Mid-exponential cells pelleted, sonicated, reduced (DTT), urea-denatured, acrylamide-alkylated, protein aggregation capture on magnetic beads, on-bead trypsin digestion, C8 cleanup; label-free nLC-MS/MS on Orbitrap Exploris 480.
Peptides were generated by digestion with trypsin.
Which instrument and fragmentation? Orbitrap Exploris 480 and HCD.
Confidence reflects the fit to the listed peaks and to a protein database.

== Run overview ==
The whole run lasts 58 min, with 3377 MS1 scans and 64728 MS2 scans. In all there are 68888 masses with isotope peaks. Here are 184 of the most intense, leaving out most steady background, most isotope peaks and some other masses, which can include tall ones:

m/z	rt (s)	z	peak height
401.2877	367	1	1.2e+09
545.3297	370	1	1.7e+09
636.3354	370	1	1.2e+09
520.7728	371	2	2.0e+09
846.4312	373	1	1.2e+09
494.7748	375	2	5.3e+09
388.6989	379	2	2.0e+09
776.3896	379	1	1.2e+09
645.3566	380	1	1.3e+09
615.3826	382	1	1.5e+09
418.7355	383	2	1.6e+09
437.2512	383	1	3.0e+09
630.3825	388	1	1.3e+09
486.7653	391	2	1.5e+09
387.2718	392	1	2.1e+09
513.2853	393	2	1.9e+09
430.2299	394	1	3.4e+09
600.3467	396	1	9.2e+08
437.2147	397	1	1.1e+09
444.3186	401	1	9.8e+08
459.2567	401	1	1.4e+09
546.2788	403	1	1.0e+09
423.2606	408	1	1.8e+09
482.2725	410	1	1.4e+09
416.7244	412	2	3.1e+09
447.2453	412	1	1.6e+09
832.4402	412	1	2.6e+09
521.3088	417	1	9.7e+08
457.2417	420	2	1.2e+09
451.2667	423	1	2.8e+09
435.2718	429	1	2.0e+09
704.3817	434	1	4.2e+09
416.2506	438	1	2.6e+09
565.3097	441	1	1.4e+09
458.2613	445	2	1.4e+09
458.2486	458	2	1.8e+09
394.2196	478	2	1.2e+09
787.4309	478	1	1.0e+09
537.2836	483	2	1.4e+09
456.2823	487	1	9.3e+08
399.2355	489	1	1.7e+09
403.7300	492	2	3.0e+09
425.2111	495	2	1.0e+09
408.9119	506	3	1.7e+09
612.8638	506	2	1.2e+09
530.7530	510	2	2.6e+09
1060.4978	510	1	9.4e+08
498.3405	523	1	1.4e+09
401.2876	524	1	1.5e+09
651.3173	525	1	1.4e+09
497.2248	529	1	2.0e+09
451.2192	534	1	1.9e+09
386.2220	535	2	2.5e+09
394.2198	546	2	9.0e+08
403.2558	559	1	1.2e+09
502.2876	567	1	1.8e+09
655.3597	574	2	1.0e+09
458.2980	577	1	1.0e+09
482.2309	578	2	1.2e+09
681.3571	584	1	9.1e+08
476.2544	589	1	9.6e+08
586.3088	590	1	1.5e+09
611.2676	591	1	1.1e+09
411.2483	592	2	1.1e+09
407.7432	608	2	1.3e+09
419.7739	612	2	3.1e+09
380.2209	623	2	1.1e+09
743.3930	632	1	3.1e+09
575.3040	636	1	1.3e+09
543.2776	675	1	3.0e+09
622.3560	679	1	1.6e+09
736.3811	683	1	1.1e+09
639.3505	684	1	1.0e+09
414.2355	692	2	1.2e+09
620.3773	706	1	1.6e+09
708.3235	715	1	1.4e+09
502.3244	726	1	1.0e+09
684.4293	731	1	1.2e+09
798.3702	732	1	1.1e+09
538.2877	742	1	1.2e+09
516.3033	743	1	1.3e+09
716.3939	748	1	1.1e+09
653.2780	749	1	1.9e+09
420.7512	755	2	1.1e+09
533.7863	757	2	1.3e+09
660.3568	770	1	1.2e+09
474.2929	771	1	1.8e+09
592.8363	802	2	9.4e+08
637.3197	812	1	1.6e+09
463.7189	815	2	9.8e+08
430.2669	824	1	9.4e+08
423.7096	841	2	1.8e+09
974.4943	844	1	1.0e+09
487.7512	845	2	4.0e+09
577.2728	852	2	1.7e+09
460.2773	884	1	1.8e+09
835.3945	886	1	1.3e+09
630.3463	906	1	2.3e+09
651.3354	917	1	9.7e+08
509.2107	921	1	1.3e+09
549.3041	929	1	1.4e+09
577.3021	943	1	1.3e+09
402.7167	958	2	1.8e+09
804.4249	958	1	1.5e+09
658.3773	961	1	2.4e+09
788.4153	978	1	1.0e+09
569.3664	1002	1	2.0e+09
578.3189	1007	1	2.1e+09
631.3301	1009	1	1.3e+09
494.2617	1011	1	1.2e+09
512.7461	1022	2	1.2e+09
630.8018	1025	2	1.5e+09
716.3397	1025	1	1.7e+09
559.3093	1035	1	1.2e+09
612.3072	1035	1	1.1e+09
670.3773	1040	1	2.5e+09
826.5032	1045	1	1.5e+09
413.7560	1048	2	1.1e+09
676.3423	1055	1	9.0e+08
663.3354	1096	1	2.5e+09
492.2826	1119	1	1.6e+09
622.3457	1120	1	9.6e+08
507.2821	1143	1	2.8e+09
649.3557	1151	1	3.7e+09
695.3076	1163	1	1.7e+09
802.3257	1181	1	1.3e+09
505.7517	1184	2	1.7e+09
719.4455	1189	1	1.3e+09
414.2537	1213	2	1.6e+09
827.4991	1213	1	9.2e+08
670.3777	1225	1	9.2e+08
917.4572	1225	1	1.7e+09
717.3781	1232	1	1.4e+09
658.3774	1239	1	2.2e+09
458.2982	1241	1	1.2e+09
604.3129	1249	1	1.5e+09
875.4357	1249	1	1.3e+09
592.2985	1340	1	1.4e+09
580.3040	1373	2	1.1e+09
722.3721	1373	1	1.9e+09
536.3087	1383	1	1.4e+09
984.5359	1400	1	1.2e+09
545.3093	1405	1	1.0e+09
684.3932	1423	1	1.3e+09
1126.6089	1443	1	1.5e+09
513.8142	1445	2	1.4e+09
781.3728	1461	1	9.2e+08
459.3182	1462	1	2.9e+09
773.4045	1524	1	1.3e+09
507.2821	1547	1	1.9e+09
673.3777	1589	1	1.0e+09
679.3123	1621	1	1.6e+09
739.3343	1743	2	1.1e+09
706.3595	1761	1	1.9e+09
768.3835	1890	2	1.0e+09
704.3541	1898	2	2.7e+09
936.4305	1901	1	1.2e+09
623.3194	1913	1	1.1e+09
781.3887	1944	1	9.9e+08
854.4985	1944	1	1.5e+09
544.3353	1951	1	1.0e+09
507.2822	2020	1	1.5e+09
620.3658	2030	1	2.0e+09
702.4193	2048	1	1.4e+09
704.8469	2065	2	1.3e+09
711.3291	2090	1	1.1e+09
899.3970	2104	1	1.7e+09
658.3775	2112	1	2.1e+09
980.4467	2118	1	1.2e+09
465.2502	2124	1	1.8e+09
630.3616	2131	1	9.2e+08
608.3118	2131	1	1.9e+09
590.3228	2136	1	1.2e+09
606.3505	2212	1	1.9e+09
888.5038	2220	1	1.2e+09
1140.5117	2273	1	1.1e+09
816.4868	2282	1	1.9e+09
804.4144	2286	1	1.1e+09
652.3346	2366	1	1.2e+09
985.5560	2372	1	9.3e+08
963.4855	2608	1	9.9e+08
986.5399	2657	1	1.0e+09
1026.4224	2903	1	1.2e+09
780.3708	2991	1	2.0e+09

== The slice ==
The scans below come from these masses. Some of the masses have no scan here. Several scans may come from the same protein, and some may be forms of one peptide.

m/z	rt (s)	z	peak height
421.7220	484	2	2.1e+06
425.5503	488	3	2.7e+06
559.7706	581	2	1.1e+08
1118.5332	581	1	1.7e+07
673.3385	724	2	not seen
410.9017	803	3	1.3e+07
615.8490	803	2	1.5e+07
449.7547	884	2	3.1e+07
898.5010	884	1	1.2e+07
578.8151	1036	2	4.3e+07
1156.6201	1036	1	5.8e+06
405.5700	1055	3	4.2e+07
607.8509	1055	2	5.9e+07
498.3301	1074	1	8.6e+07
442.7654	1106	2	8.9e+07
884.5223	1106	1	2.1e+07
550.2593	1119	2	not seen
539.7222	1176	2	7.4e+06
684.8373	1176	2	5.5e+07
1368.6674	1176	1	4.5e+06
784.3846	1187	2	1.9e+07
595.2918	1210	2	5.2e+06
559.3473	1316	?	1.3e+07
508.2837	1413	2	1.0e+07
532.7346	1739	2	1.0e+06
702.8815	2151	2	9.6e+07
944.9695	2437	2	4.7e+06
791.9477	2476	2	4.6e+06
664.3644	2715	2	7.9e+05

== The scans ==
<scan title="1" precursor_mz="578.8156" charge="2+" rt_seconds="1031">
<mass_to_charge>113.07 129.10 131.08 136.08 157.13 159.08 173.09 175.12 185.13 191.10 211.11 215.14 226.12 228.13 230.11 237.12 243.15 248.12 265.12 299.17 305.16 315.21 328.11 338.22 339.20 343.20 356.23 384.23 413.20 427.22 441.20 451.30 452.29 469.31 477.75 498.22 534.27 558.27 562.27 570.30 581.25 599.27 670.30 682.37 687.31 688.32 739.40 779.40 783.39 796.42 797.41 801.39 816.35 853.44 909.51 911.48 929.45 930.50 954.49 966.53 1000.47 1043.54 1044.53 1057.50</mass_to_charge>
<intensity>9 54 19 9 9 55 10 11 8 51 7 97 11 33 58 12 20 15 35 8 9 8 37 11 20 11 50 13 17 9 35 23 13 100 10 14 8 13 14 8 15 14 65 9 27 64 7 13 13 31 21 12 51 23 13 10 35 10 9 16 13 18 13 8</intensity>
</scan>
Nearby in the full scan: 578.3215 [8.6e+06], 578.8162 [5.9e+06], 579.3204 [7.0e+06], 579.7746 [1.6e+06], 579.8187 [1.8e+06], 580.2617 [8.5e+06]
Identified fragments:
191.10,y2 +TA
248.12,y3 +G
688.32,y7
801.39,y8 +I
1043.54,y10 +NK
228.13,b2 +IN
356.23,b3 +K
469.31,b4 +I
796.42,b7 +PDD
909.51,b8 +L
966.53,b9 +G
173.09,y2-H2O
230.11,y3-H2O
343.20,y4-H2O
670.30,y7-H2O
783.39,y8-H2O
911.48,y9-H2O
211.11,b2-NH3
338.22,b3-H2O
339.20,b3-NH3
451.30,b4-H2O
452.29,b4-NH3
779.40,b7-NH3
570.30,parent-NH3^2
131.08,int(GT-CO)
159.08,int(GT)
243.15,int(NK)
328.11,int(PDD)
441.20,int(IPDD)
498.22,int(PDDLG)
599.27,int(PDDLGT)
Top hit: INKIPDDLGTA
Assignment confidence: 99%
Competing matches: n/a
Source protein: Pyruvate, phosphate dikinase (SAMN02745219_00017, A0A1M6A5N3, Desulfofundulus thermosubterraneus)

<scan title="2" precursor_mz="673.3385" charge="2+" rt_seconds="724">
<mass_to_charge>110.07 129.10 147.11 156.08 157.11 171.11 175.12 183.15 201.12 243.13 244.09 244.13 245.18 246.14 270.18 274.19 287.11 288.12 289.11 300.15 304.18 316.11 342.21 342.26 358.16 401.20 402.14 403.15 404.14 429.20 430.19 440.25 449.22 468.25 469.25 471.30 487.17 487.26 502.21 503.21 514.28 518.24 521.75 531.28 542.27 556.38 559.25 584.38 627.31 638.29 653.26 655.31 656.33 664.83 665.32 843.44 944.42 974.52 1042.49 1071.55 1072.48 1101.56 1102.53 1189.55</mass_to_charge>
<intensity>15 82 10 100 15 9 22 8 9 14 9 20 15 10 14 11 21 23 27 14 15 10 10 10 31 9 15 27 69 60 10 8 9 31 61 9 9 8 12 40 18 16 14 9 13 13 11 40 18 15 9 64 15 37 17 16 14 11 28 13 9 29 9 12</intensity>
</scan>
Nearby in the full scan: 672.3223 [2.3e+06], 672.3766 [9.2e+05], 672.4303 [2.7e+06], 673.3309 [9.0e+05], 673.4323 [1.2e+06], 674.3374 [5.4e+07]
Identified fragments:
175.12,y1 +R
274.19,y2 +V
531.28,y4 +EQ
1042.49,y9
521.75,y9^2
1189.55,y10 +F
304.18,b2 +RF
944.42,b8
1072.48,b9 +Q
157.11,y1-H2O
664.83,parent-NH3^2
Top hit: RFPPGMEEQVR
Assignment confidence: 90%
Competing matches: n/a
Source protein: Pyruvate, phosphate dikinase (SAMN02745219_00017, A0A1M6A5N3, Desulfofundulus thermosubterraneus)

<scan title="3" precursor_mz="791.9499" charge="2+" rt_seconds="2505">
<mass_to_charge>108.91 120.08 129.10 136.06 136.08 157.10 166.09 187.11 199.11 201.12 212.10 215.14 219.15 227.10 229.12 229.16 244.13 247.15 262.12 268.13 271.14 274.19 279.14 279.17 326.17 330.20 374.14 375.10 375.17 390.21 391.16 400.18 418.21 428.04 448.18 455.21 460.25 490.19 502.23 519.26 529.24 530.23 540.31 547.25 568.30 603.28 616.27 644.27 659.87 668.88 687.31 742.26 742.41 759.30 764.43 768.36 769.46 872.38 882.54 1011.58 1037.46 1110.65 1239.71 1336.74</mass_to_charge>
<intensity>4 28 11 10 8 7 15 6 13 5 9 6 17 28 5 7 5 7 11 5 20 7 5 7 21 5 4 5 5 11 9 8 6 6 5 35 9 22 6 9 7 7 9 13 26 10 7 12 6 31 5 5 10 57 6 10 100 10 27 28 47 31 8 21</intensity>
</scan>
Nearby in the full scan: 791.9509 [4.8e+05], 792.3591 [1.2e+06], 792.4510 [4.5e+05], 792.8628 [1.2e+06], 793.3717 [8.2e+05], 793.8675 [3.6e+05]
Identified fragments:
274.19,y2 +VR
460.25,y4 +GE
769.46,y7 +PLV
882.54,y8 +I
1011.58,y9 +E
1110.65,y10 +V
1239.71,y11 +E
1336.74,y12 +P
668.88,y12^2
742.41,y13^2 +F
247.15,b2 +VF
659.87,y12-H2O^2
219.15,a2
326.17,int(PEV)
455.21,int(PEVE)
568.30,int(PEVEI)
120.08,imm(F)
Top hit: VFPEVEIPLVGEVR
Assignment confidence: 99%
Competing matches: n/a
Source protein: Pyruvate, phosphate dikinase (SAMN02745219_00017, A0A1M6A5N3, Desulfofundulus thermosubterraneus)

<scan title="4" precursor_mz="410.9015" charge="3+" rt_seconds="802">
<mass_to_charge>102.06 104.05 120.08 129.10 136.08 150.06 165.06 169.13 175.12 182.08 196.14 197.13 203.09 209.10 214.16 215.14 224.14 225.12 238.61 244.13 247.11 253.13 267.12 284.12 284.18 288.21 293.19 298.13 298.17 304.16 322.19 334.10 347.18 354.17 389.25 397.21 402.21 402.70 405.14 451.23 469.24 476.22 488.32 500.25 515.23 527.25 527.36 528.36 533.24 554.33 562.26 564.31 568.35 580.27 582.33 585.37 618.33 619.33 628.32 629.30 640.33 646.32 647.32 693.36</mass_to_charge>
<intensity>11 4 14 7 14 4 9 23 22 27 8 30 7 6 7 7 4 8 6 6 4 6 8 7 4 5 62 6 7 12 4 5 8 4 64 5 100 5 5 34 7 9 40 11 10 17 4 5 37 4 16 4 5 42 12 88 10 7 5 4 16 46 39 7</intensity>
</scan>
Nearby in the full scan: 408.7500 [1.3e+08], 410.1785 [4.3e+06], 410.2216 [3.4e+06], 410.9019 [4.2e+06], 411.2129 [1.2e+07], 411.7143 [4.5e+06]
Identified fragments:
175.12,y1 +R
288.21,y2 +I
389.25,y3 +T
488.32,y4 +V
585.37,y5 +P
293.19,y5^2
476.22,b4
238.61,b4^2
533.24,b5 +G
267.12,b5^2
646.32,b6 +L
568.35,y5-NH3
284.18,y5-H2O^2
469.24,b5-CH4SO
515.23,b5-H2O
582.33,b6-CH4SO
628.32,b6-H2O
629.30,b6-NH3
618.33,a6
169.13,int(PV-CO)
197.13,int(PV)
215.14,int(TI)
298.17,int(PVT)
334.10,int(M(ox)EG)
397.21,int(EGLP)
405.14,int(AM(ox)EG)
102.06,imm(E)
104.05,imm(M)
Top hit: KAM(ox)EGLPVTIR
Assignment confidence: 99%
Competing matches: n/a
Source protein: Pyruvate, phosphate dikinase (SAMN02745219_00017, A0A1M6A5N3, Desulfofundulus thermosubterraneus)

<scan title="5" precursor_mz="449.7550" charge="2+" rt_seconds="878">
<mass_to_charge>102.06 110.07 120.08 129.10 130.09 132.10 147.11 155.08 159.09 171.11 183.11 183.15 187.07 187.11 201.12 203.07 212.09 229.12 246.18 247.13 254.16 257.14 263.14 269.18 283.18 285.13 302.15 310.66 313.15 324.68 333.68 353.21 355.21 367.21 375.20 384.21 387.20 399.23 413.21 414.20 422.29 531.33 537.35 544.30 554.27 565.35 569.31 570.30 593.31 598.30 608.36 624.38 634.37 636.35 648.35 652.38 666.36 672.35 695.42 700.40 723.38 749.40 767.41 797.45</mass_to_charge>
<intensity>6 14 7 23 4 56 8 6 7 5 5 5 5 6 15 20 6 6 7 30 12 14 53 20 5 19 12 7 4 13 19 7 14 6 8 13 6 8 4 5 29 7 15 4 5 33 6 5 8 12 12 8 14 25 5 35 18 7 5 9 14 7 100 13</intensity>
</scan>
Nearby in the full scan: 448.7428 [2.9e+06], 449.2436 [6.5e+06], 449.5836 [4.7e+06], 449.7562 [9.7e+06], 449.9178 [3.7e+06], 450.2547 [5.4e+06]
Identified fragments:
132.10,y1 +L
247.13,y2 +D
544.30,y5 +PIS
700.40,y6 +R
797.45,y7 +P
399.23,y7^2
355.21,b3 +TPR
565.35,b5 +PI
283.18,b5^2
652.38,b6 +S
767.41,b7 +D
384.21,b7^2
229.12,y2-H2O
634.37,b6-H2O
749.40,b7-H2O
375.20,b7-H2O^2
171.11,a2
537.35,a5
624.38,a6
183.11,int(IS-H2O)
201.12,int(IS)
203.07,int(SD)
254.16,int(PR)
666.36,int(PRPISD)
Top hit: TPRPISDL
Assignment confidence: 99%
Competing matches: n/a
Source protein: Pyruvate, phosphate dikinase (SAMN02745219_00017, A0A1M6A5N3, Desulfofundulus thermosubterraneus)

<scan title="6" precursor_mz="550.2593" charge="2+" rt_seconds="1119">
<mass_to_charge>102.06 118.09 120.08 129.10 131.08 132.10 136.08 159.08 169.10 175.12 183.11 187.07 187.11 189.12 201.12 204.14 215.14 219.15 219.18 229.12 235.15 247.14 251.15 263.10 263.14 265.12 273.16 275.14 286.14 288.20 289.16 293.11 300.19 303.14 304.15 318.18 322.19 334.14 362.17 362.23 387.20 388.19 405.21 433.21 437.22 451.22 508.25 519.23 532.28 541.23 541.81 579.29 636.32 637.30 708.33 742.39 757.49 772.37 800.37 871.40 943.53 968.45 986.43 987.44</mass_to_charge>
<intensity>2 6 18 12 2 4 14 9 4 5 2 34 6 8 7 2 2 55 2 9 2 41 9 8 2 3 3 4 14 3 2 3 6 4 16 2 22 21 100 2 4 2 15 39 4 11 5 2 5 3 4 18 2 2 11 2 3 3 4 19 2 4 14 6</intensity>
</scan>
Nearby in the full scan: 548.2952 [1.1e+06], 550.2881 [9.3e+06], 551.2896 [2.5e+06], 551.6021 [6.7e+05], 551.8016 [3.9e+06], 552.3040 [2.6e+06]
Identified fragments:
175.12,y1 +R
322.19,y2 +F
508.25,y4 +GE
579.29,y5 +A
708.33,y6 +E
871.40,y7 +Y
986.43,y8 +D
229.12,b2 +ID
201.12,a2
334.14,int(GEF)
102.06,imm(E)
120.08,imm(F)
136.08,imm(Y)
Top hit: IDYEAGEFR
Assignment confidence: 99%
Competing matches: n/a
Source protein: Pyruvate, phosphate dikinase (SAMN02745219_00017, A0A1M6A5N3, Desulfofundulus thermosubterraneus)

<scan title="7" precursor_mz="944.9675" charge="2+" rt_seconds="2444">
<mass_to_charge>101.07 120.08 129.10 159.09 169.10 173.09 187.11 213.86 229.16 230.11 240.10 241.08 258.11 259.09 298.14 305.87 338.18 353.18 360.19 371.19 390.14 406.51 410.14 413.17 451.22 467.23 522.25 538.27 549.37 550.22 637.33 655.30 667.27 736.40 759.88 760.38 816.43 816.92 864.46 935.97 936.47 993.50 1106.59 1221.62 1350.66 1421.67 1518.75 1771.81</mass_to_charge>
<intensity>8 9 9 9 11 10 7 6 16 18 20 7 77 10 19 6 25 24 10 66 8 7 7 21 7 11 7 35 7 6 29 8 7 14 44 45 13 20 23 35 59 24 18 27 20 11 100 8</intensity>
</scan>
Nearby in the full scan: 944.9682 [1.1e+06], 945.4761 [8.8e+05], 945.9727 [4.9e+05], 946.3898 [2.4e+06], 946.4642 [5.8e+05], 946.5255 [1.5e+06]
Identified fragments:
338.18,y2 +YR
467.23,y3 +E
538.27,y4 +A
637.33,y5 +V
736.40,y6 +V
864.46,y7 +Q
993.50,y8 +E
1106.59,y9 +L
1221.62,y10 +D
1350.66,y11 +E
1518.75,y13 +PA
759.88,y13^2
816.43,y14^2 +L
258.11,b2 +QE
371.19,b3 +L
240.10,b2-H2O
241.08,b2-NH3
353.18,b3-H2O
451.22,b4-NH3
522.25,b5-NH3
101.07,a1
230.11,a2
935.97,parent-H2O^2
936.47,parent-NH3^2
169.10,int(PA)
298.14,int(PAE)
413.17,int(PAED)
655.30,int(PAEDLE)
760.38,y13^2 13C
Top hit: QELPAEDLEQVVAEYR
Assignment confidence: 99%
Competing matches: n/a
Source protein: Pyruvate, phosphate dikinase (SAMN02745219_00017, A0A1M6A5N3, Desulfofundulus thermosubterraneus)

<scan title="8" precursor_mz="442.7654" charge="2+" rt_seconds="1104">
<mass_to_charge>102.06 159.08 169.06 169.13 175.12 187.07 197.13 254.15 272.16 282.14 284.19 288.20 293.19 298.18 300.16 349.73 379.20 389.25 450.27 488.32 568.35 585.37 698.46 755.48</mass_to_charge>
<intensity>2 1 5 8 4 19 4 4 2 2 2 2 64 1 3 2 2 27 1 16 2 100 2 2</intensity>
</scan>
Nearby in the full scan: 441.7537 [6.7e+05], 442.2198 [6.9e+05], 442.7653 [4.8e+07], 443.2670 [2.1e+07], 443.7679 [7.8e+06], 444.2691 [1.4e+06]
Relative to scan 4, this peptide measures about 346.17 Da lighter. Shared peaks include scan 4's y1, y2, y3, y4, y5 and y5^2. Moved by the same mass: scan 4's b5 to 187.07 (b2 here), b6 to 300.16 (b3 here).
Identified fragments:
175.12,y1 +R
288.20,y2 +I
389.25,y3 +T
488.32,y4 +V
585.37,y5 +P
293.19,y5^2
698.46,y6 +L
349.73,y6^2
755.48,y7 +G
187.07,b2 +EG
300.16,b3 +L
568.35,y5-NH3
284.19,y5-H2O^2
169.06,b2-H2O
282.14,b3-H2O
379.20,b4-H2O
102.06,a1
159.08,a2
272.16,a3
169.13,int(PV-CO)
197.13,int(PV)
298.18,int(PVT)
Top hit: EGLPVTIR
Assignment confidence: 99%
Competing matches: n/a
Source protein: Pyruvate, phosphate dikinase (SAMN02745219_00017, A0A1M6A5N3, Desulfofundulus thermosubterraneus)

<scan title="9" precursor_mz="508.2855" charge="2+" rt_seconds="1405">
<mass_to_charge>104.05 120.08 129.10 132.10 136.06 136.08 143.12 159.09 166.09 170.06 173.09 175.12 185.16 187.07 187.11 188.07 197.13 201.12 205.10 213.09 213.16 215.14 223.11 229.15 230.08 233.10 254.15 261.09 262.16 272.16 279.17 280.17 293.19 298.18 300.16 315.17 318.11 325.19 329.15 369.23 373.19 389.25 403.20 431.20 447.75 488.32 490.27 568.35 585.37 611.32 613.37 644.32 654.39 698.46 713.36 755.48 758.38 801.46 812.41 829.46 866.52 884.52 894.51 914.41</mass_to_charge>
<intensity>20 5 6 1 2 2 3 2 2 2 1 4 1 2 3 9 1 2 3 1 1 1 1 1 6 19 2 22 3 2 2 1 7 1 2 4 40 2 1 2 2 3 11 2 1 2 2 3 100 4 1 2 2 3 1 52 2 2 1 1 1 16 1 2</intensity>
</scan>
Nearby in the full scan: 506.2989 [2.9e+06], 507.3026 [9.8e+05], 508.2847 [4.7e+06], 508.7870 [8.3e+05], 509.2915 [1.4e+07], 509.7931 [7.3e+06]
Relative to scan 8, this peptide measures about 131.04 Da heavier. Recurring here: that scan's y1, y3, y4, y5, y5^2, y6 and y7. Moved by the same mass: scan 8's b2 to 318.11 (b3 here), b3 to 431.20 (b4 here).
Identified fragments:
175.12,y1 +R
389.25,y3 +TI
488.32,y4 +V
585.37,y5 +P
293.19,y5^2
698.46,y6 +L
755.48,y7 +G
884.52,y8 +E
261.09,b2 +ME
318.11,b3 +G
431.20,b4 +L
568.35,y5-NH3
233.10,a2
403.20,a4
187.07,int(EG)
197.13,int(PV)
201.12,int(VT)
215.14,int(TI)
280.17,int(PVT-H2O)
298.18,int(PVT)
300.16,int(EGL)
104.05,imm(M)
Top hit: MEGLPVTIR
Assignment confidence: 99%
Competing matches: n/a
Source protein: Pyruvate, phosphate dikinase (SAMN02745219_00017, A0A1M6A5N3, Desulfofundulus thermosubterraneus)

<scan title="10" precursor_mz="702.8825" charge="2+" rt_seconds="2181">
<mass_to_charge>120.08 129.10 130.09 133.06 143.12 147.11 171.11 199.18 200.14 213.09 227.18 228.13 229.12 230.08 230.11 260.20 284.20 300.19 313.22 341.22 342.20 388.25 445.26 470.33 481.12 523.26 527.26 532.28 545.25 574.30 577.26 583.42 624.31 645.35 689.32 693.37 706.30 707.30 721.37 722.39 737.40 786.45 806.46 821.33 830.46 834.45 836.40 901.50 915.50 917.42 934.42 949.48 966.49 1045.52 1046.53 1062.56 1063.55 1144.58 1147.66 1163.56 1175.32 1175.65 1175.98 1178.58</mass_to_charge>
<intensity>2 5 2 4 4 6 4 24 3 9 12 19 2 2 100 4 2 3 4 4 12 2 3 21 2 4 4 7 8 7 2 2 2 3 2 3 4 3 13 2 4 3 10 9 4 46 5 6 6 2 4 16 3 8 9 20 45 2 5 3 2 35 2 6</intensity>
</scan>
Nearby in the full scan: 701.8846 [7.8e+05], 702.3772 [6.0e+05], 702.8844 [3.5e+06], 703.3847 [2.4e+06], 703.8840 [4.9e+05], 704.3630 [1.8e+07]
Identified fragments:
133.06,y1 +N
230.11,y2 +P
1063.55,y9
1178.58,y10 +D
227.18,b2 +LL
342.20,b3 +D
786.45,b7
915.50,b8 +E
1062.56,b9 +F
1175.65,b10 +L
213.09,y2-NH3
949.48,y8-NH3
1046.53,y9-NH3
199.18,a2
229.12,int(LD)
445.26,int(PPLH)
527.26,int(LHEF)
574.30,int(PPLHE)
624.31,int(PLHEF)
721.37,int(PPLHEF)
737.40,int(PLHEFL)
120.08,imm(F)
Top hit: LLDPPLHEFLPN
Assignment confidence: 99%
Competing matches: n/a
Source protein: Pyruvate, phosphate dikinase (SAMN02745219_00017, A0A1M6A5N3, Desulfofundulus thermosubterraneus)

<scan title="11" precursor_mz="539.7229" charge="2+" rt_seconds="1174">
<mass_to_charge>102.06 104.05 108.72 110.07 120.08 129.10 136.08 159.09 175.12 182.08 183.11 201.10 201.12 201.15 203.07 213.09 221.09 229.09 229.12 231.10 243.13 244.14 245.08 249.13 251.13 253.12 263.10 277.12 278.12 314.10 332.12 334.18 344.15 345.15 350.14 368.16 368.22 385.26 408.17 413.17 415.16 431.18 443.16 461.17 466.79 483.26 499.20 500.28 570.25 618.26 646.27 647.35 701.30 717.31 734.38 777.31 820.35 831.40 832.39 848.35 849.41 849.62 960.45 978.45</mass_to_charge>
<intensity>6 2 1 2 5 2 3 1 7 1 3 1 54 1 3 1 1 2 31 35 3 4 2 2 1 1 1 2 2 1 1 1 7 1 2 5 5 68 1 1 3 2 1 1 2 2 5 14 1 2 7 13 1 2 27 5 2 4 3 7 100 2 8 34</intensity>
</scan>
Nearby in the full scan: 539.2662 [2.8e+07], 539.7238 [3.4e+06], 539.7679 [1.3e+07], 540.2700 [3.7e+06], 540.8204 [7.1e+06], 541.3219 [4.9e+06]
Identified fragments:
231.10,b2 +TE
368.16,b3 +H
499.20,b4 +M
646.27,b5 +F
777.31,b6 +M
848.35,b7 +A
415.16,y4-H2O
213.09,b2-H2O
820.35,a7
102.06,imm(E)
104.05,imm(M)
110.07,imm(H)
120.08,imm(F)
Top hit: TEHMFMAPD
Assignment confidence: 80%
Competing matches: something unlisted - 20%
Source protein: Pyruvate, phosphate dikinase (SAMN02745219_00017, A0A1M6A5N3, Desulfofundulus thermosubterraneus), if the peptide is right

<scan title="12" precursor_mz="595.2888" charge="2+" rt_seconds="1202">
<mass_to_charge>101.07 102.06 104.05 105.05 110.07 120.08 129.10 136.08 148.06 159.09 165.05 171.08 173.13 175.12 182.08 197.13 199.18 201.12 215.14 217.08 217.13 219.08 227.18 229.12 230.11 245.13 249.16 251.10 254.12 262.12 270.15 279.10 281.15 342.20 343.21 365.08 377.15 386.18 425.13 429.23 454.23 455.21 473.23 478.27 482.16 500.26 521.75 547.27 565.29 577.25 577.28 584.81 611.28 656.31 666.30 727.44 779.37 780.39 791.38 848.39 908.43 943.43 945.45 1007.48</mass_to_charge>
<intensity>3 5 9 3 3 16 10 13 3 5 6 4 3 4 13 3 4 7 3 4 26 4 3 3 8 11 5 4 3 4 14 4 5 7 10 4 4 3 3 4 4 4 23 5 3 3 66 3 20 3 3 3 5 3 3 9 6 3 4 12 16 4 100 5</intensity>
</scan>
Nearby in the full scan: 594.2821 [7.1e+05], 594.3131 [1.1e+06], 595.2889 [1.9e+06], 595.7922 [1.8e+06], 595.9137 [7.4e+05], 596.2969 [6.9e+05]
Identified fragments:
175.12,y1 +R
791.38,y6
848.39,y7 +G
945.45,y8 +P
473.23,y8^2
521.75,y9^2 +P
245.13,b2 +FP
217.13,a2
101.07,imm(Q)
102.06,imm(E)
104.05,imm(M)
120.08,imm(F)
Top hit: FPPGMEEQVR
Assignment confidence: 95%
Competing matches: n/a
Source protein: Pyruvate, phosphate dikinase (SAMN02745219_00017, A0A1M6A5N3, Desulfofundulus thermosubterraneus)

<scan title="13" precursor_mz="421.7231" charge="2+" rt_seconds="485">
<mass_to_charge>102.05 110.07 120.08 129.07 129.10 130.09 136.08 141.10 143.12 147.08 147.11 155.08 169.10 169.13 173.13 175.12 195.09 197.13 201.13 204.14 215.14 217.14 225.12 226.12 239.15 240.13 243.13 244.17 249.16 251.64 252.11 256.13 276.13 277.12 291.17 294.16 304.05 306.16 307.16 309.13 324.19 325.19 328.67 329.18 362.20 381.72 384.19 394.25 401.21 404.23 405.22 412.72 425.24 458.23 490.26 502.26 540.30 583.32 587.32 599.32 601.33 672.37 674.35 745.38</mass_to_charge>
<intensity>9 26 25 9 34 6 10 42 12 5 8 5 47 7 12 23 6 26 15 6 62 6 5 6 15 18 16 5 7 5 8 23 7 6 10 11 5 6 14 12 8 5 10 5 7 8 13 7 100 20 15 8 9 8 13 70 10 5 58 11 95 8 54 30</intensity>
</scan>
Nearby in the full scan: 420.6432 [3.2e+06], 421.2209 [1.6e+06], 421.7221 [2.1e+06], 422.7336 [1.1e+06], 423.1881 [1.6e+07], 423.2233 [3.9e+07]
Identified fragments:
147.11,y1 +K
204.14,y2 +G
291.17,y3 +S
362.20,y4 +A
490.26,y6 +GA
587.32,y7 +P
294.16,y7^2
674.35,y8 +S
745.38,y9 +A
169.10,b2 +PA
256.13,b3 +S
129.10,y1-H2O
130.09,y1-NH3
328.67,y8-H2O^2
141.10,a2
412.72,parent-H2O^2
226.12,int(PGA)
384.19,int(PGAAS)
Top hit: PASPGAASGK
Assignment confidence: 99%
Competing matches: n/a
Source protein: Pyruvate, phosphate dikinase (SAMN02745219_00017, A0A1M6A5N3, Desulfofundulus thermosubterraneus)

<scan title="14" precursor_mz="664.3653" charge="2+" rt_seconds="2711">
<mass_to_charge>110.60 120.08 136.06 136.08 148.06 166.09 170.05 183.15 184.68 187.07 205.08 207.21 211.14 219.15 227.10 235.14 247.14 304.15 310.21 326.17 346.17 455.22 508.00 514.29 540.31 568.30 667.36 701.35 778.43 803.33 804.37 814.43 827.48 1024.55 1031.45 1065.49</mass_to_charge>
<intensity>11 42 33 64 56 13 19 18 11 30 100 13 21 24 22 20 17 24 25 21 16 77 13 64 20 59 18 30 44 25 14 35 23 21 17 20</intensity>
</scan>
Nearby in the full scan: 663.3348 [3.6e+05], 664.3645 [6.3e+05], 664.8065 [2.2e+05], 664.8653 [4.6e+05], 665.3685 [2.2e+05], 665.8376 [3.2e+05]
Relative to scan 3, this peptide measures about 255.17 Da lighter. Shared peaks include that scan's b2. Moved by the same mass: that scan's y4 to 205.08 (y2 here), y7 to 514.29 (y5 here).
Identified fragments:
148.06,y1 +E
205.08,y2 +G
304.15,y3 +V
514.29,y5 +PL
247.14,b2 +VF
701.35,b6
814.43,b7 +I
187.07,y2-H2O
219.15,a2
310.21,int(PLV)
455.22,int(PEVE)
568.30,int(PEVEI)
120.08,imm(F)
Top hit: VFPEVEIPLVGE
Assignment confidence: 99%
Competing matches: n/a
Source protein: Pyruvate, phosphate dikinase (SAMN02745219_00017, A0A1M6A5N3, Desulfofundulus thermosubterraneus)

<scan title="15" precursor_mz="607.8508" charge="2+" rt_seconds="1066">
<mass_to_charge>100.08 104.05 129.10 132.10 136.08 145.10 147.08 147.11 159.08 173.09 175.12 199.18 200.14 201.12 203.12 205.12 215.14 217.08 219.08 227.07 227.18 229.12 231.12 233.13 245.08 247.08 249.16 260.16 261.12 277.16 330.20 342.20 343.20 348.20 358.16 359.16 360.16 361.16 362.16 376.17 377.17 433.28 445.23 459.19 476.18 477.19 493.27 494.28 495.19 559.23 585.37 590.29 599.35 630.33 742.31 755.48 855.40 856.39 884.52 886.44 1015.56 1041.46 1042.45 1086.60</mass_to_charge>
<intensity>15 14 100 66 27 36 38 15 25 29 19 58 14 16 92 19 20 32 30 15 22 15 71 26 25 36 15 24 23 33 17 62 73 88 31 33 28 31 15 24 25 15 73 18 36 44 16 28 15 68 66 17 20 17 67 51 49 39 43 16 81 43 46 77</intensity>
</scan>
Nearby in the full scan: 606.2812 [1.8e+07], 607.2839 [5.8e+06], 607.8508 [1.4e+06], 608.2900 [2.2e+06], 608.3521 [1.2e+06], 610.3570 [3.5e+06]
Compared with scan 4, this peptide measures about 16.00 Da lighter. Recurring here: that scan's y1 and y5. Shifted by that mass: scan 4's b6 to 630.33.
Identified fragments:
175.12,y1 +R
585.37,y5
755.48,y7 +GL
884.52,y8 +E
1015.56,y9 +M
1086.60,y10 +A
200.14,b2 +KA
630.33,b6
104.05,imm(M)
Top hit: KAMEGLPVTIR
Assignment confidence: 99%
Competing matches: n/a
Source protein: Pyruvate, phosphate dikinase (SAMN02745219_00017, A0A1M6A5N3, Desulfofundulus thermosubterraneus)

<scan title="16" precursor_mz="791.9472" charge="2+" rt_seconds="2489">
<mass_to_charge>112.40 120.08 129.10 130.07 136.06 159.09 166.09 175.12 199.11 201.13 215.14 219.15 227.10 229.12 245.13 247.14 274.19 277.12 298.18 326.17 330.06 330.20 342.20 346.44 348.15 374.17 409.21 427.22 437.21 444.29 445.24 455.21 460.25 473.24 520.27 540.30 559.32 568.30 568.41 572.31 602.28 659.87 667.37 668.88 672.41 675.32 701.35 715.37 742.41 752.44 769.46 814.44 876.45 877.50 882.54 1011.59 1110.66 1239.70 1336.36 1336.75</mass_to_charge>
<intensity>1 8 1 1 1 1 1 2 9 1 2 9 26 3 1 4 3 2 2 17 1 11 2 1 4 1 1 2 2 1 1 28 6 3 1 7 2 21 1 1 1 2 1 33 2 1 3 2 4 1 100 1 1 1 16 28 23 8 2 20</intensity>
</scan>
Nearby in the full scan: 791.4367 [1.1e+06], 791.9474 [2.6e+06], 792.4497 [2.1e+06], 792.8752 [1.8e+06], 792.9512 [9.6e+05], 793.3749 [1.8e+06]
Same precursor as scan 3 and at about the same time. The peaks in common include that scan's y7, y8, y9, y10, y11, y12, y12^2 and y13^2.
Identified fragments:
175.12,y1 +R
274.19,y2 +V
460.25,y4 +GE
559.32,y5 +V
672.41,y6 +L
769.46,y7 +P
882.54,y8 +I
1011.59,y9 +E
1110.66,y10 +V
1239.70,y11 +E
1336.75,y12 +P
668.88,y12^2
742.41,y13^2 +F
247.14,b2 +VF
473.24,b4 +PE
572.31,b5 +V
701.35,b6 +E
814.44,b7 +I
752.44,y7-NH3
659.87,y12-H2O^2
219.15,a2
445.24,a4
199.11,int(PE-CO)
201.13,int(EV-CO)
227.10,int(PE)
229.12,int(EV)
245.13,int(FP)
326.17,int(PEV)
342.20,int(VEI)
374.17,int(FPE)
455.21,int(PEVE)
568.30,int(PEVEI)
120.08,imm(F)
Top hit: VFPEVEIPLVGEVR
Assignment confidence: 99%
Competing matches: n/a
Source protein: Pyruvate, phosphate dikinase (SAMN02745219_00017, A0A1M6A5N3, Desulfofundulus thermosubterraneus)

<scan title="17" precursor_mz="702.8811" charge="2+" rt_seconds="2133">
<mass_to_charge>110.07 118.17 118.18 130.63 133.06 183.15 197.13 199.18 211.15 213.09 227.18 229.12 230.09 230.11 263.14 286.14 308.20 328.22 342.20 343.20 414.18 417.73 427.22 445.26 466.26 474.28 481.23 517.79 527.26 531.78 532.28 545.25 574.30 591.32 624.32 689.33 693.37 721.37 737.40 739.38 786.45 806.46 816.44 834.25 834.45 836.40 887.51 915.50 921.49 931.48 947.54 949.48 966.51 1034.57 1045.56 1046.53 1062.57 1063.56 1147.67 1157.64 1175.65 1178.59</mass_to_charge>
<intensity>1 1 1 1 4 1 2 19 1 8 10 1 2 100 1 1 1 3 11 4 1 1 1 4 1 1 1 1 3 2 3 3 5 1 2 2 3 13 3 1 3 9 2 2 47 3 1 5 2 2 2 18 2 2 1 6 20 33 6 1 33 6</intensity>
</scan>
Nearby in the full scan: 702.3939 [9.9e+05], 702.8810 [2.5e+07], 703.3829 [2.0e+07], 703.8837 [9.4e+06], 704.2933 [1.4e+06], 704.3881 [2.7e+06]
The same precursor as scan 10. The peaks in common include scan 10's b7, b8, b9, b10, y1, y2, y9 and y10.
Identified fragments:
133.06,y1 +N
230.11,y2 +P
343.20,y3 +L
966.51,y8
1063.56,y9 +P
532.28,y9^2
1178.59,y10 +D
227.18,b2 +LL
342.20,b3 +D
786.45,b7
915.50,b8 +E
1062.57,b9 +F
531.78,b9^2
1175.65,b10 +L
213.09,y2-NH3
949.48,y8-NH3
1045.56,y9-H2O
1046.53,y9-NH3
1157.64,b10-H2O
199.18,a2
1034.57,a9
183.15,int(PL-CO)
211.15,int(PL)
229.12,int(LD)
308.20,int(PPL)
414.18,int(HEF)
445.26,int(PPLH)
527.26,int(LHEF)
574.30,int(PPLHE)
624.32,int(PLHEF)
721.37,int(PPLHEF)
737.40,int(PLHEFL)
110.07,imm(H)
Top hit: LLDPPLHEFLPN
Assignment confidence: 99%
Competing matches: n/a
Source protein: Pyruvate, phosphate dikinase (SAMN02745219_00017, A0A1M6A5N3, Desulfofundulus thermosubterraneus)

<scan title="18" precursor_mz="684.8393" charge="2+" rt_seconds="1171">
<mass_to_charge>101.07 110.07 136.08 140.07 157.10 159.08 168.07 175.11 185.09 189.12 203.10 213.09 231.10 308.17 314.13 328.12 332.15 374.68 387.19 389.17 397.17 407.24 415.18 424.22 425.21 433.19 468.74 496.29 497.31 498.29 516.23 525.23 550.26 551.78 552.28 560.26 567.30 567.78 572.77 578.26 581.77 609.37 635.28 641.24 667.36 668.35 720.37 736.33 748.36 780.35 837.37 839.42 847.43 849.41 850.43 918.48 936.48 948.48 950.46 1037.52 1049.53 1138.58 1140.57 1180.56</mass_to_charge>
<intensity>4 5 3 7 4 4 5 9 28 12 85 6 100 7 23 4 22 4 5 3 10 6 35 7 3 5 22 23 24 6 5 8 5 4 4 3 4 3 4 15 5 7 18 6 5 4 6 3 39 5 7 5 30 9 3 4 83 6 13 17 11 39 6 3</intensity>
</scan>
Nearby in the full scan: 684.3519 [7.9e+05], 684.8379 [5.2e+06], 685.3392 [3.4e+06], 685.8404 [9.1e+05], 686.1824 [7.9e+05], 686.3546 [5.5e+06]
Identified fragments:
189.12,y2 +VA
496.29,y5 +HGI
609.37,y6 +I
839.42,y8 +DD
936.48,y9 +P
468.74,y9^2
1037.52,y10 +T
1138.58,y11 +T
231.10,b2 +TE
332.15,b3 +T
433.19,b4 +T
1180.56,b11
918.48,y9-H2O
213.09,b2-H2O
314.13,b3-H2O
415.18,b4-H2O
525.23,b10-H2O^2
581.77,b11-H2O^2
203.10,a2
308.17,int(IHG)
328.12,int(PDD)
407.24,int(HGIV)
578.26,int(PDDIH)
635.28,int(PDDIHG)
110.07,imm(H)
Top hit: TETTPDDIHGIVA
Assignment confidence: 99%
Competing matches: n/a
Source protein: Pyruvate, phosphate dikinase (SAMN02745219_00017, A0A1M6A5N3, Desulfofundulus thermosubterraneus)

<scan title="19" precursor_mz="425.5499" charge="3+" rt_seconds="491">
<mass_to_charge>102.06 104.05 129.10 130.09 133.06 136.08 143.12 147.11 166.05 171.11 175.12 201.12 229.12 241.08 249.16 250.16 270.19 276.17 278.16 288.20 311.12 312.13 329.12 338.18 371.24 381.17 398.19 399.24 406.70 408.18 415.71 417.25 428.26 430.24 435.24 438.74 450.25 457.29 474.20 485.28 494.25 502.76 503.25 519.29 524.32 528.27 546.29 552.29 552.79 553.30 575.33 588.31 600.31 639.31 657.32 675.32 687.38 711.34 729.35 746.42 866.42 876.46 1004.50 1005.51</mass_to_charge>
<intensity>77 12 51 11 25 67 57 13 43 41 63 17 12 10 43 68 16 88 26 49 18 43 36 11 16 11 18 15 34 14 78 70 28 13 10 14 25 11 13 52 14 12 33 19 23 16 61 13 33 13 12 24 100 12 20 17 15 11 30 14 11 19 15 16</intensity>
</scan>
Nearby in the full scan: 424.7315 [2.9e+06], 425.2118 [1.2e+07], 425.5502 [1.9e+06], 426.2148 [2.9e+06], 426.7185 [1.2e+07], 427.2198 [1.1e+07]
Identified fragments:
175.12,y1 +R
288.20,y2 +L
417.25,y3 +E
546.29,y4 +E
675.32,y5 +E
270.19,b2 +RL
371.24,b3 +T
428.26,b4 +G
485.28,b5 +G
600.31,b6 +D
729.35,b7 +E
399.24,y3-H2O
528.27,y4-H2O
657.32,y5-H2O
711.34,b7-H2O
457.29,a5
102.06,imm(E)
Top hit: RLTGGDEEELR
Assignment confidence: 99%
Competing matches: n/a
Source protein: Pyruvate, phosphate dikinase (SAMN02745219_00017, A0A1M6A5N3, Desulfofundulus thermosubterraneus)

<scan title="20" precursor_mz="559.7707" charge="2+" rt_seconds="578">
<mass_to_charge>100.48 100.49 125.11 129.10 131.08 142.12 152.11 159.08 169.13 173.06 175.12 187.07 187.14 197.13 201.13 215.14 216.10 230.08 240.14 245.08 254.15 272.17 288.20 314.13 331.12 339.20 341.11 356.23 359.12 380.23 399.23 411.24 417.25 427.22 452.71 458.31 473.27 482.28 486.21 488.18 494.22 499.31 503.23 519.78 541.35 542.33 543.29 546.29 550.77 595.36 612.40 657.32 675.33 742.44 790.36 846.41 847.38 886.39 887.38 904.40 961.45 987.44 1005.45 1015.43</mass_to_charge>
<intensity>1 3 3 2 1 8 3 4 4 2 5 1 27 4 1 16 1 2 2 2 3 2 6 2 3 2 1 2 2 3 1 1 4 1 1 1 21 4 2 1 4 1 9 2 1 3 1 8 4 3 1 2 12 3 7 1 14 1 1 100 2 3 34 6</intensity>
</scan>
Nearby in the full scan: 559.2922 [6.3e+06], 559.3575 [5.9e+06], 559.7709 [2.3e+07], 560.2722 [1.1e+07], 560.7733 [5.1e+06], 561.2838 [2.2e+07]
Against scan 19, this peptide measures about 156.10 Da lighter. The peaks in common include scan 19's y1, y2, y3, y4 and y5. Moved by the same mass: scan 19's b3 to 215.14 (b2 here).
Identified fragments:
175.12,y1 +R
288.20,y2 +L
417.25,y3 +E
546.29,y4 +E
675.33,y5 +E
790.36,y6 +D
847.38,y7 +G
904.40,y8 +G
452.71,y8^2
1005.45,y9 +T
503.23,y9^2
215.14,b2 +LT
657.32,y5-H2O
886.39,y8-H2O
887.38,y8-NH3
987.44,y9-H2O
494.22,y9-H2O^2
197.13,b2-H2O
254.15,b3-H2O
187.14,a2
550.77,parent-H2O^2
131.08,int(TG-CO)
159.08,int(TG)
173.06,int(GD)
216.10,int(TGG)
230.08,int(GGD)
245.08,int(DE)
331.12,int(TGGD)
359.12,int(GGDE)
Top hit: LTGGDEEELR
Assignment confidence: 99%
Competing matches: n/a
Source protein: Pyruvate, phosphate dikinase (SAMN02745219_00017, A0A1M6A5N3, Desulfofundulus thermosubterraneus)

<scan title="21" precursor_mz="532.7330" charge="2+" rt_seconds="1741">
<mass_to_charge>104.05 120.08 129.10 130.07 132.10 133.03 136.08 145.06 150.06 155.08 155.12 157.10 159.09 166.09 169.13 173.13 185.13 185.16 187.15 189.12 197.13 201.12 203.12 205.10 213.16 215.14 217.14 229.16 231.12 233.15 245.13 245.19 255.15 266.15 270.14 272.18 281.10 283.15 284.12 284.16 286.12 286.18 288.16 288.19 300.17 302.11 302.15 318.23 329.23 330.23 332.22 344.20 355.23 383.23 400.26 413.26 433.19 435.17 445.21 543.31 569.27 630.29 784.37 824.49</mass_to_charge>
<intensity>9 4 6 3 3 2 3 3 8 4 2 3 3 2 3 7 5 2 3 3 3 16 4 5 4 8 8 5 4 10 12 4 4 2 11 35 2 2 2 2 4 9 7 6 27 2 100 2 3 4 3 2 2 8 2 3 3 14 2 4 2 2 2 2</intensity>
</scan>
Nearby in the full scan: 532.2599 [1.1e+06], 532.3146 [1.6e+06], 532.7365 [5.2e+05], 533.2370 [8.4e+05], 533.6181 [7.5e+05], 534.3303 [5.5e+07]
Identified fragments:
150.06,y1 +M
281.10,y2 +M
435.17,y4 +PG
145.06,b2 +SG
630.29,b7
784.37,b9 +PG
104.05,imm(M)
Top hit: SGAPVSMPGMM
Assignment confidence: 55%
Competing matches: something unlisted - 45%
Source protein: Pyruvate, phosphate dikinase (SAMN02745219_00017, A0A1M6A5N3, Desulfofundulus thermosubterraneus), if the peptide is right

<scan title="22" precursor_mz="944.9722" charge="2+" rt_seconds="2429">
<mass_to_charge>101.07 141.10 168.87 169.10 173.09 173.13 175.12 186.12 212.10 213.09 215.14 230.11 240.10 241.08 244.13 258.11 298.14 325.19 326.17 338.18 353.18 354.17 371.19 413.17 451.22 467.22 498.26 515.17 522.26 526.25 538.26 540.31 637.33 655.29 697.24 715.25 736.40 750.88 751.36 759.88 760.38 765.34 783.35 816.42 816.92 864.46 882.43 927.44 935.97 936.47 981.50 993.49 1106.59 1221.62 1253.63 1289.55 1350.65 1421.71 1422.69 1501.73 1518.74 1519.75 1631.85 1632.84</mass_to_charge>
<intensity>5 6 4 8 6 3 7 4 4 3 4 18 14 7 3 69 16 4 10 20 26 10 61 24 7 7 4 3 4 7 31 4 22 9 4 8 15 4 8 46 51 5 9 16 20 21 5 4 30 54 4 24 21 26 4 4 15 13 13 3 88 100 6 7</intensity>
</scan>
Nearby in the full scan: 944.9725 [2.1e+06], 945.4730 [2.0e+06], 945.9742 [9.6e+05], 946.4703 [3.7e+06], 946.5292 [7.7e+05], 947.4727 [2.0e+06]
The same precursor as scan 7 and at about the same time. The peaks in common include that scan's y7, y8, y9, y10, y11, y13, y13^2 and y14^2.
Identified fragments:
175.12,y1 +R
338.18,y2 +Y
467.22,y3 +E
538.26,y4 +A
637.33,y5 +V
736.40,y6 +V
864.46,y7 +Q
993.49,y8 +E
1106.59,y9 +L
1221.62,y10 +D
1350.65,y11 +E
1421.71,y12 +A
1518.74,y13 +P
759.88,y13^2
1631.85,y14 +L
816.42,y14^2
258.11,b2 +QE
371.19,b3 +L
783.35,b7
1501.73,y13-NH3
750.88,y13-H2O^2
751.36,y13-NH3^2
240.10,b2-H2O
241.08,b2-NH3
353.18,b3-H2O
451.22,b4-NH3
522.26,b5-NH3
765.34,b7-H2O
101.07,a1
230.11,a2
935.97,parent-H2O^2
141.10,int(PA-CO)
169.10,int(PA)
298.14,int(PAE)
413.17,int(PAED)
526.25,int(PAEDL)
655.29,int(PAEDLE)
760.38,y13^2 13C
816.92,y14^2 13C
936.47,parent-H2O^2 13C
1519.75,y13 13C
Top hit: QELPAEDLEQVVAEYR
Assignment confidence: 99%
Competing matches: n/a
Source protein: Pyruvate, phosphate dikinase (SAMN02745219_00017, A0A1M6A5N3, Desulfofundulus thermosubterraneus)

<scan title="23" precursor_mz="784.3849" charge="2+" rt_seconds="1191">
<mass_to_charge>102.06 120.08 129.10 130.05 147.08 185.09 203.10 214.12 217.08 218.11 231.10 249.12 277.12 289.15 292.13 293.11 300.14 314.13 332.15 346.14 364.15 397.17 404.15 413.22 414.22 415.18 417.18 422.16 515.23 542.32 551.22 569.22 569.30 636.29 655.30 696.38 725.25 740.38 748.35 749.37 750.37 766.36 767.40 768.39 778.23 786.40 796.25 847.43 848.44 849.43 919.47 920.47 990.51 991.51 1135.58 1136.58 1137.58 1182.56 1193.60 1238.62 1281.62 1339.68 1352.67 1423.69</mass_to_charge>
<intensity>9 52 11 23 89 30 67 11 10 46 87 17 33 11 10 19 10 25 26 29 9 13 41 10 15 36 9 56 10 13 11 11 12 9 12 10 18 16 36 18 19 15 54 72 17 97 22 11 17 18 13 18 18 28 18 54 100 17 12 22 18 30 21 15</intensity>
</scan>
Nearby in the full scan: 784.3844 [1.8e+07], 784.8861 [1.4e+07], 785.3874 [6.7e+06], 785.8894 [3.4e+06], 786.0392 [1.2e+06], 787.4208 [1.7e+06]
Compared with scan 18, this peptide measures about 199.09 Da heavier. The peaks in common include scan 18's b2 and b3. Shifted by that mass: that scan's y9 to 1135.58 (y11 here).
Identified fragments:
147.08,y1 +Q
218.11,y2 +A
289.15,y3 +A
1135.58,y11
231.10,b2 +TE
332.15,b3 +T
130.05,y1-NH3
314.13,b3-H2O
415.18,b4-H2O
203.10,a2
102.06,imm(E)
Top hit: TETTPDDIHGIVAAQ
Assignment confidence: 80%
Competing matches: something unlisted - 20%
Source protein: Pyruvate, phosphate dikinase (SAMN02745219_00017, A0A1M6A5N3, Desulfofundulus thermosubterraneus), if the peptide is right

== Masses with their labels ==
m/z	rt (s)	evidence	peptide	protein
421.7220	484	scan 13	PASPGAASGK	Pyruvate, phosphate dikinase (A0A1M6A5N3)
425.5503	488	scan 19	RLTGGDEEELR	Pyruvate, phosphate dikinase (A0A1M6A5N3)
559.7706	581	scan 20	LTGGDEEELR	Pyruvate, phosphate dikinase (A0A1M6A5N3)
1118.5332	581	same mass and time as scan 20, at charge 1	LTGGDEEELR	Pyruvate, phosphate dikinase (A0A1M6A5N3)
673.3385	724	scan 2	RFPPGMEEQVR	Pyruvate, phosphate dikinase (A0A1M6A5N3)
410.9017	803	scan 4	KAM(ox)EGLPVTIR	Pyruvate, phosphate dikinase (A0A1M6A5N3)
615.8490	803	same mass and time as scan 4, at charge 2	KAM(ox)EGLPVTIR	Pyruvate, phosphate dikinase (A0A1M6A5N3)
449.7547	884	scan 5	TPRPISDL	Pyruvate, phosphate dikinase (A0A1M6A5N3)
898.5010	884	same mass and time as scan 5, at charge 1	TPRPISDL	Pyruvate, phosphate dikinase (A0A1M6A5N3)
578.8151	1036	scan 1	INKIPDDLGTA	Pyruvate, phosphate dikinase (A0A1M6A5N3)
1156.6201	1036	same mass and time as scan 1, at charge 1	INKIPDDLGTA	Pyruvate, phosphate dikinase (A0A1M6A5N3)
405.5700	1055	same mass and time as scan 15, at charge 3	KAMEGLPVTIR	Pyruvate, phosphate dikinase (A0A1M6A5N3)
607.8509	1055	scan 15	KAMEGLPVTIR	Pyruvate, phosphate dikinase (A0A1M6A5N3)
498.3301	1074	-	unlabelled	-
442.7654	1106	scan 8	EGLPVTIR	Pyruvate, phosphate dikinase (A0A1M6A5N3)
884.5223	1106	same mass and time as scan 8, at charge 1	EGLPVTIR	Pyruvate, phosphate dikinase (A0A1M6A5N3)
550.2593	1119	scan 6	IDYEAGEFR	Pyruvate, phosphate dikinase (A0A1M6A5N3)
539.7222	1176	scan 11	TEHMFMAPD (uncertain)	Pyruvate, phosphate dikinase (A0A1M6A5N3), if the peptide is right
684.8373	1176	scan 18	TETTPDDIHGIVA	Pyruvate, phosphate dikinase (A0A1M6A5N3)
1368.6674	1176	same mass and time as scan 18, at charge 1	TETTPDDIHGIVA	Pyruvate, phosphate dikinase (A0A1M6A5N3)
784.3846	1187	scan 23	TETTPDDIHGIVAAQ (uncertain)	Pyruvate, phosphate dikinase (A0A1M6A5N3), if the peptide is right
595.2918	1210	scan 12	FPPGMEEQVR	Pyruvate, phosphate dikinase (A0A1M6A5N3)
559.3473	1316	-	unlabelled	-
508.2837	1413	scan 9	MEGLPVTIR	Pyruvate, phosphate dikinase (A0A1M6A5N3)
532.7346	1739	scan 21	SGAPVSMPGMM (uncertain)	Pyruvate, phosphate dikinase (A0A1M6A5N3), if the peptide is right
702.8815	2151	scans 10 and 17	LLDPPLHEFLPN	Pyruvate, phosphate dikinase (A0A1M6A5N3)
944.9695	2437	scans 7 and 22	QELPAEDLEQVVAEYR	Pyruvate, phosphate dikinase (A0A1M6A5N3)
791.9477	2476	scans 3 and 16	VFPEVEIPLVGEVR	Pyruvate, phosphate dikinase (A0A1M6A5N3)
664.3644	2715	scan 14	VFPEVEIPLVGE	Pyruvate, phosphate dikinase (A0A1M6A5N3)

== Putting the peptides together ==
- Scans 1, 2, 3, 4, 5, 6, 7, 8, 9, 10, 12, 13, 14, 15, 16, 17, 18, 19, 20 and 22: 16 peptides of Pyruvate, phosphate dikinase (SAMN02745219_00017, A0A1M6A5N3, Desulfofundulus thermosubterraneus). These scans cover residues 58-68, 170-185, 226-236, 287-294, 395-404, 427-439, 474-482, 605-627, 639-649 and 704-717 of its 880 residues. Scans 11, 21 and 23 may belong here too.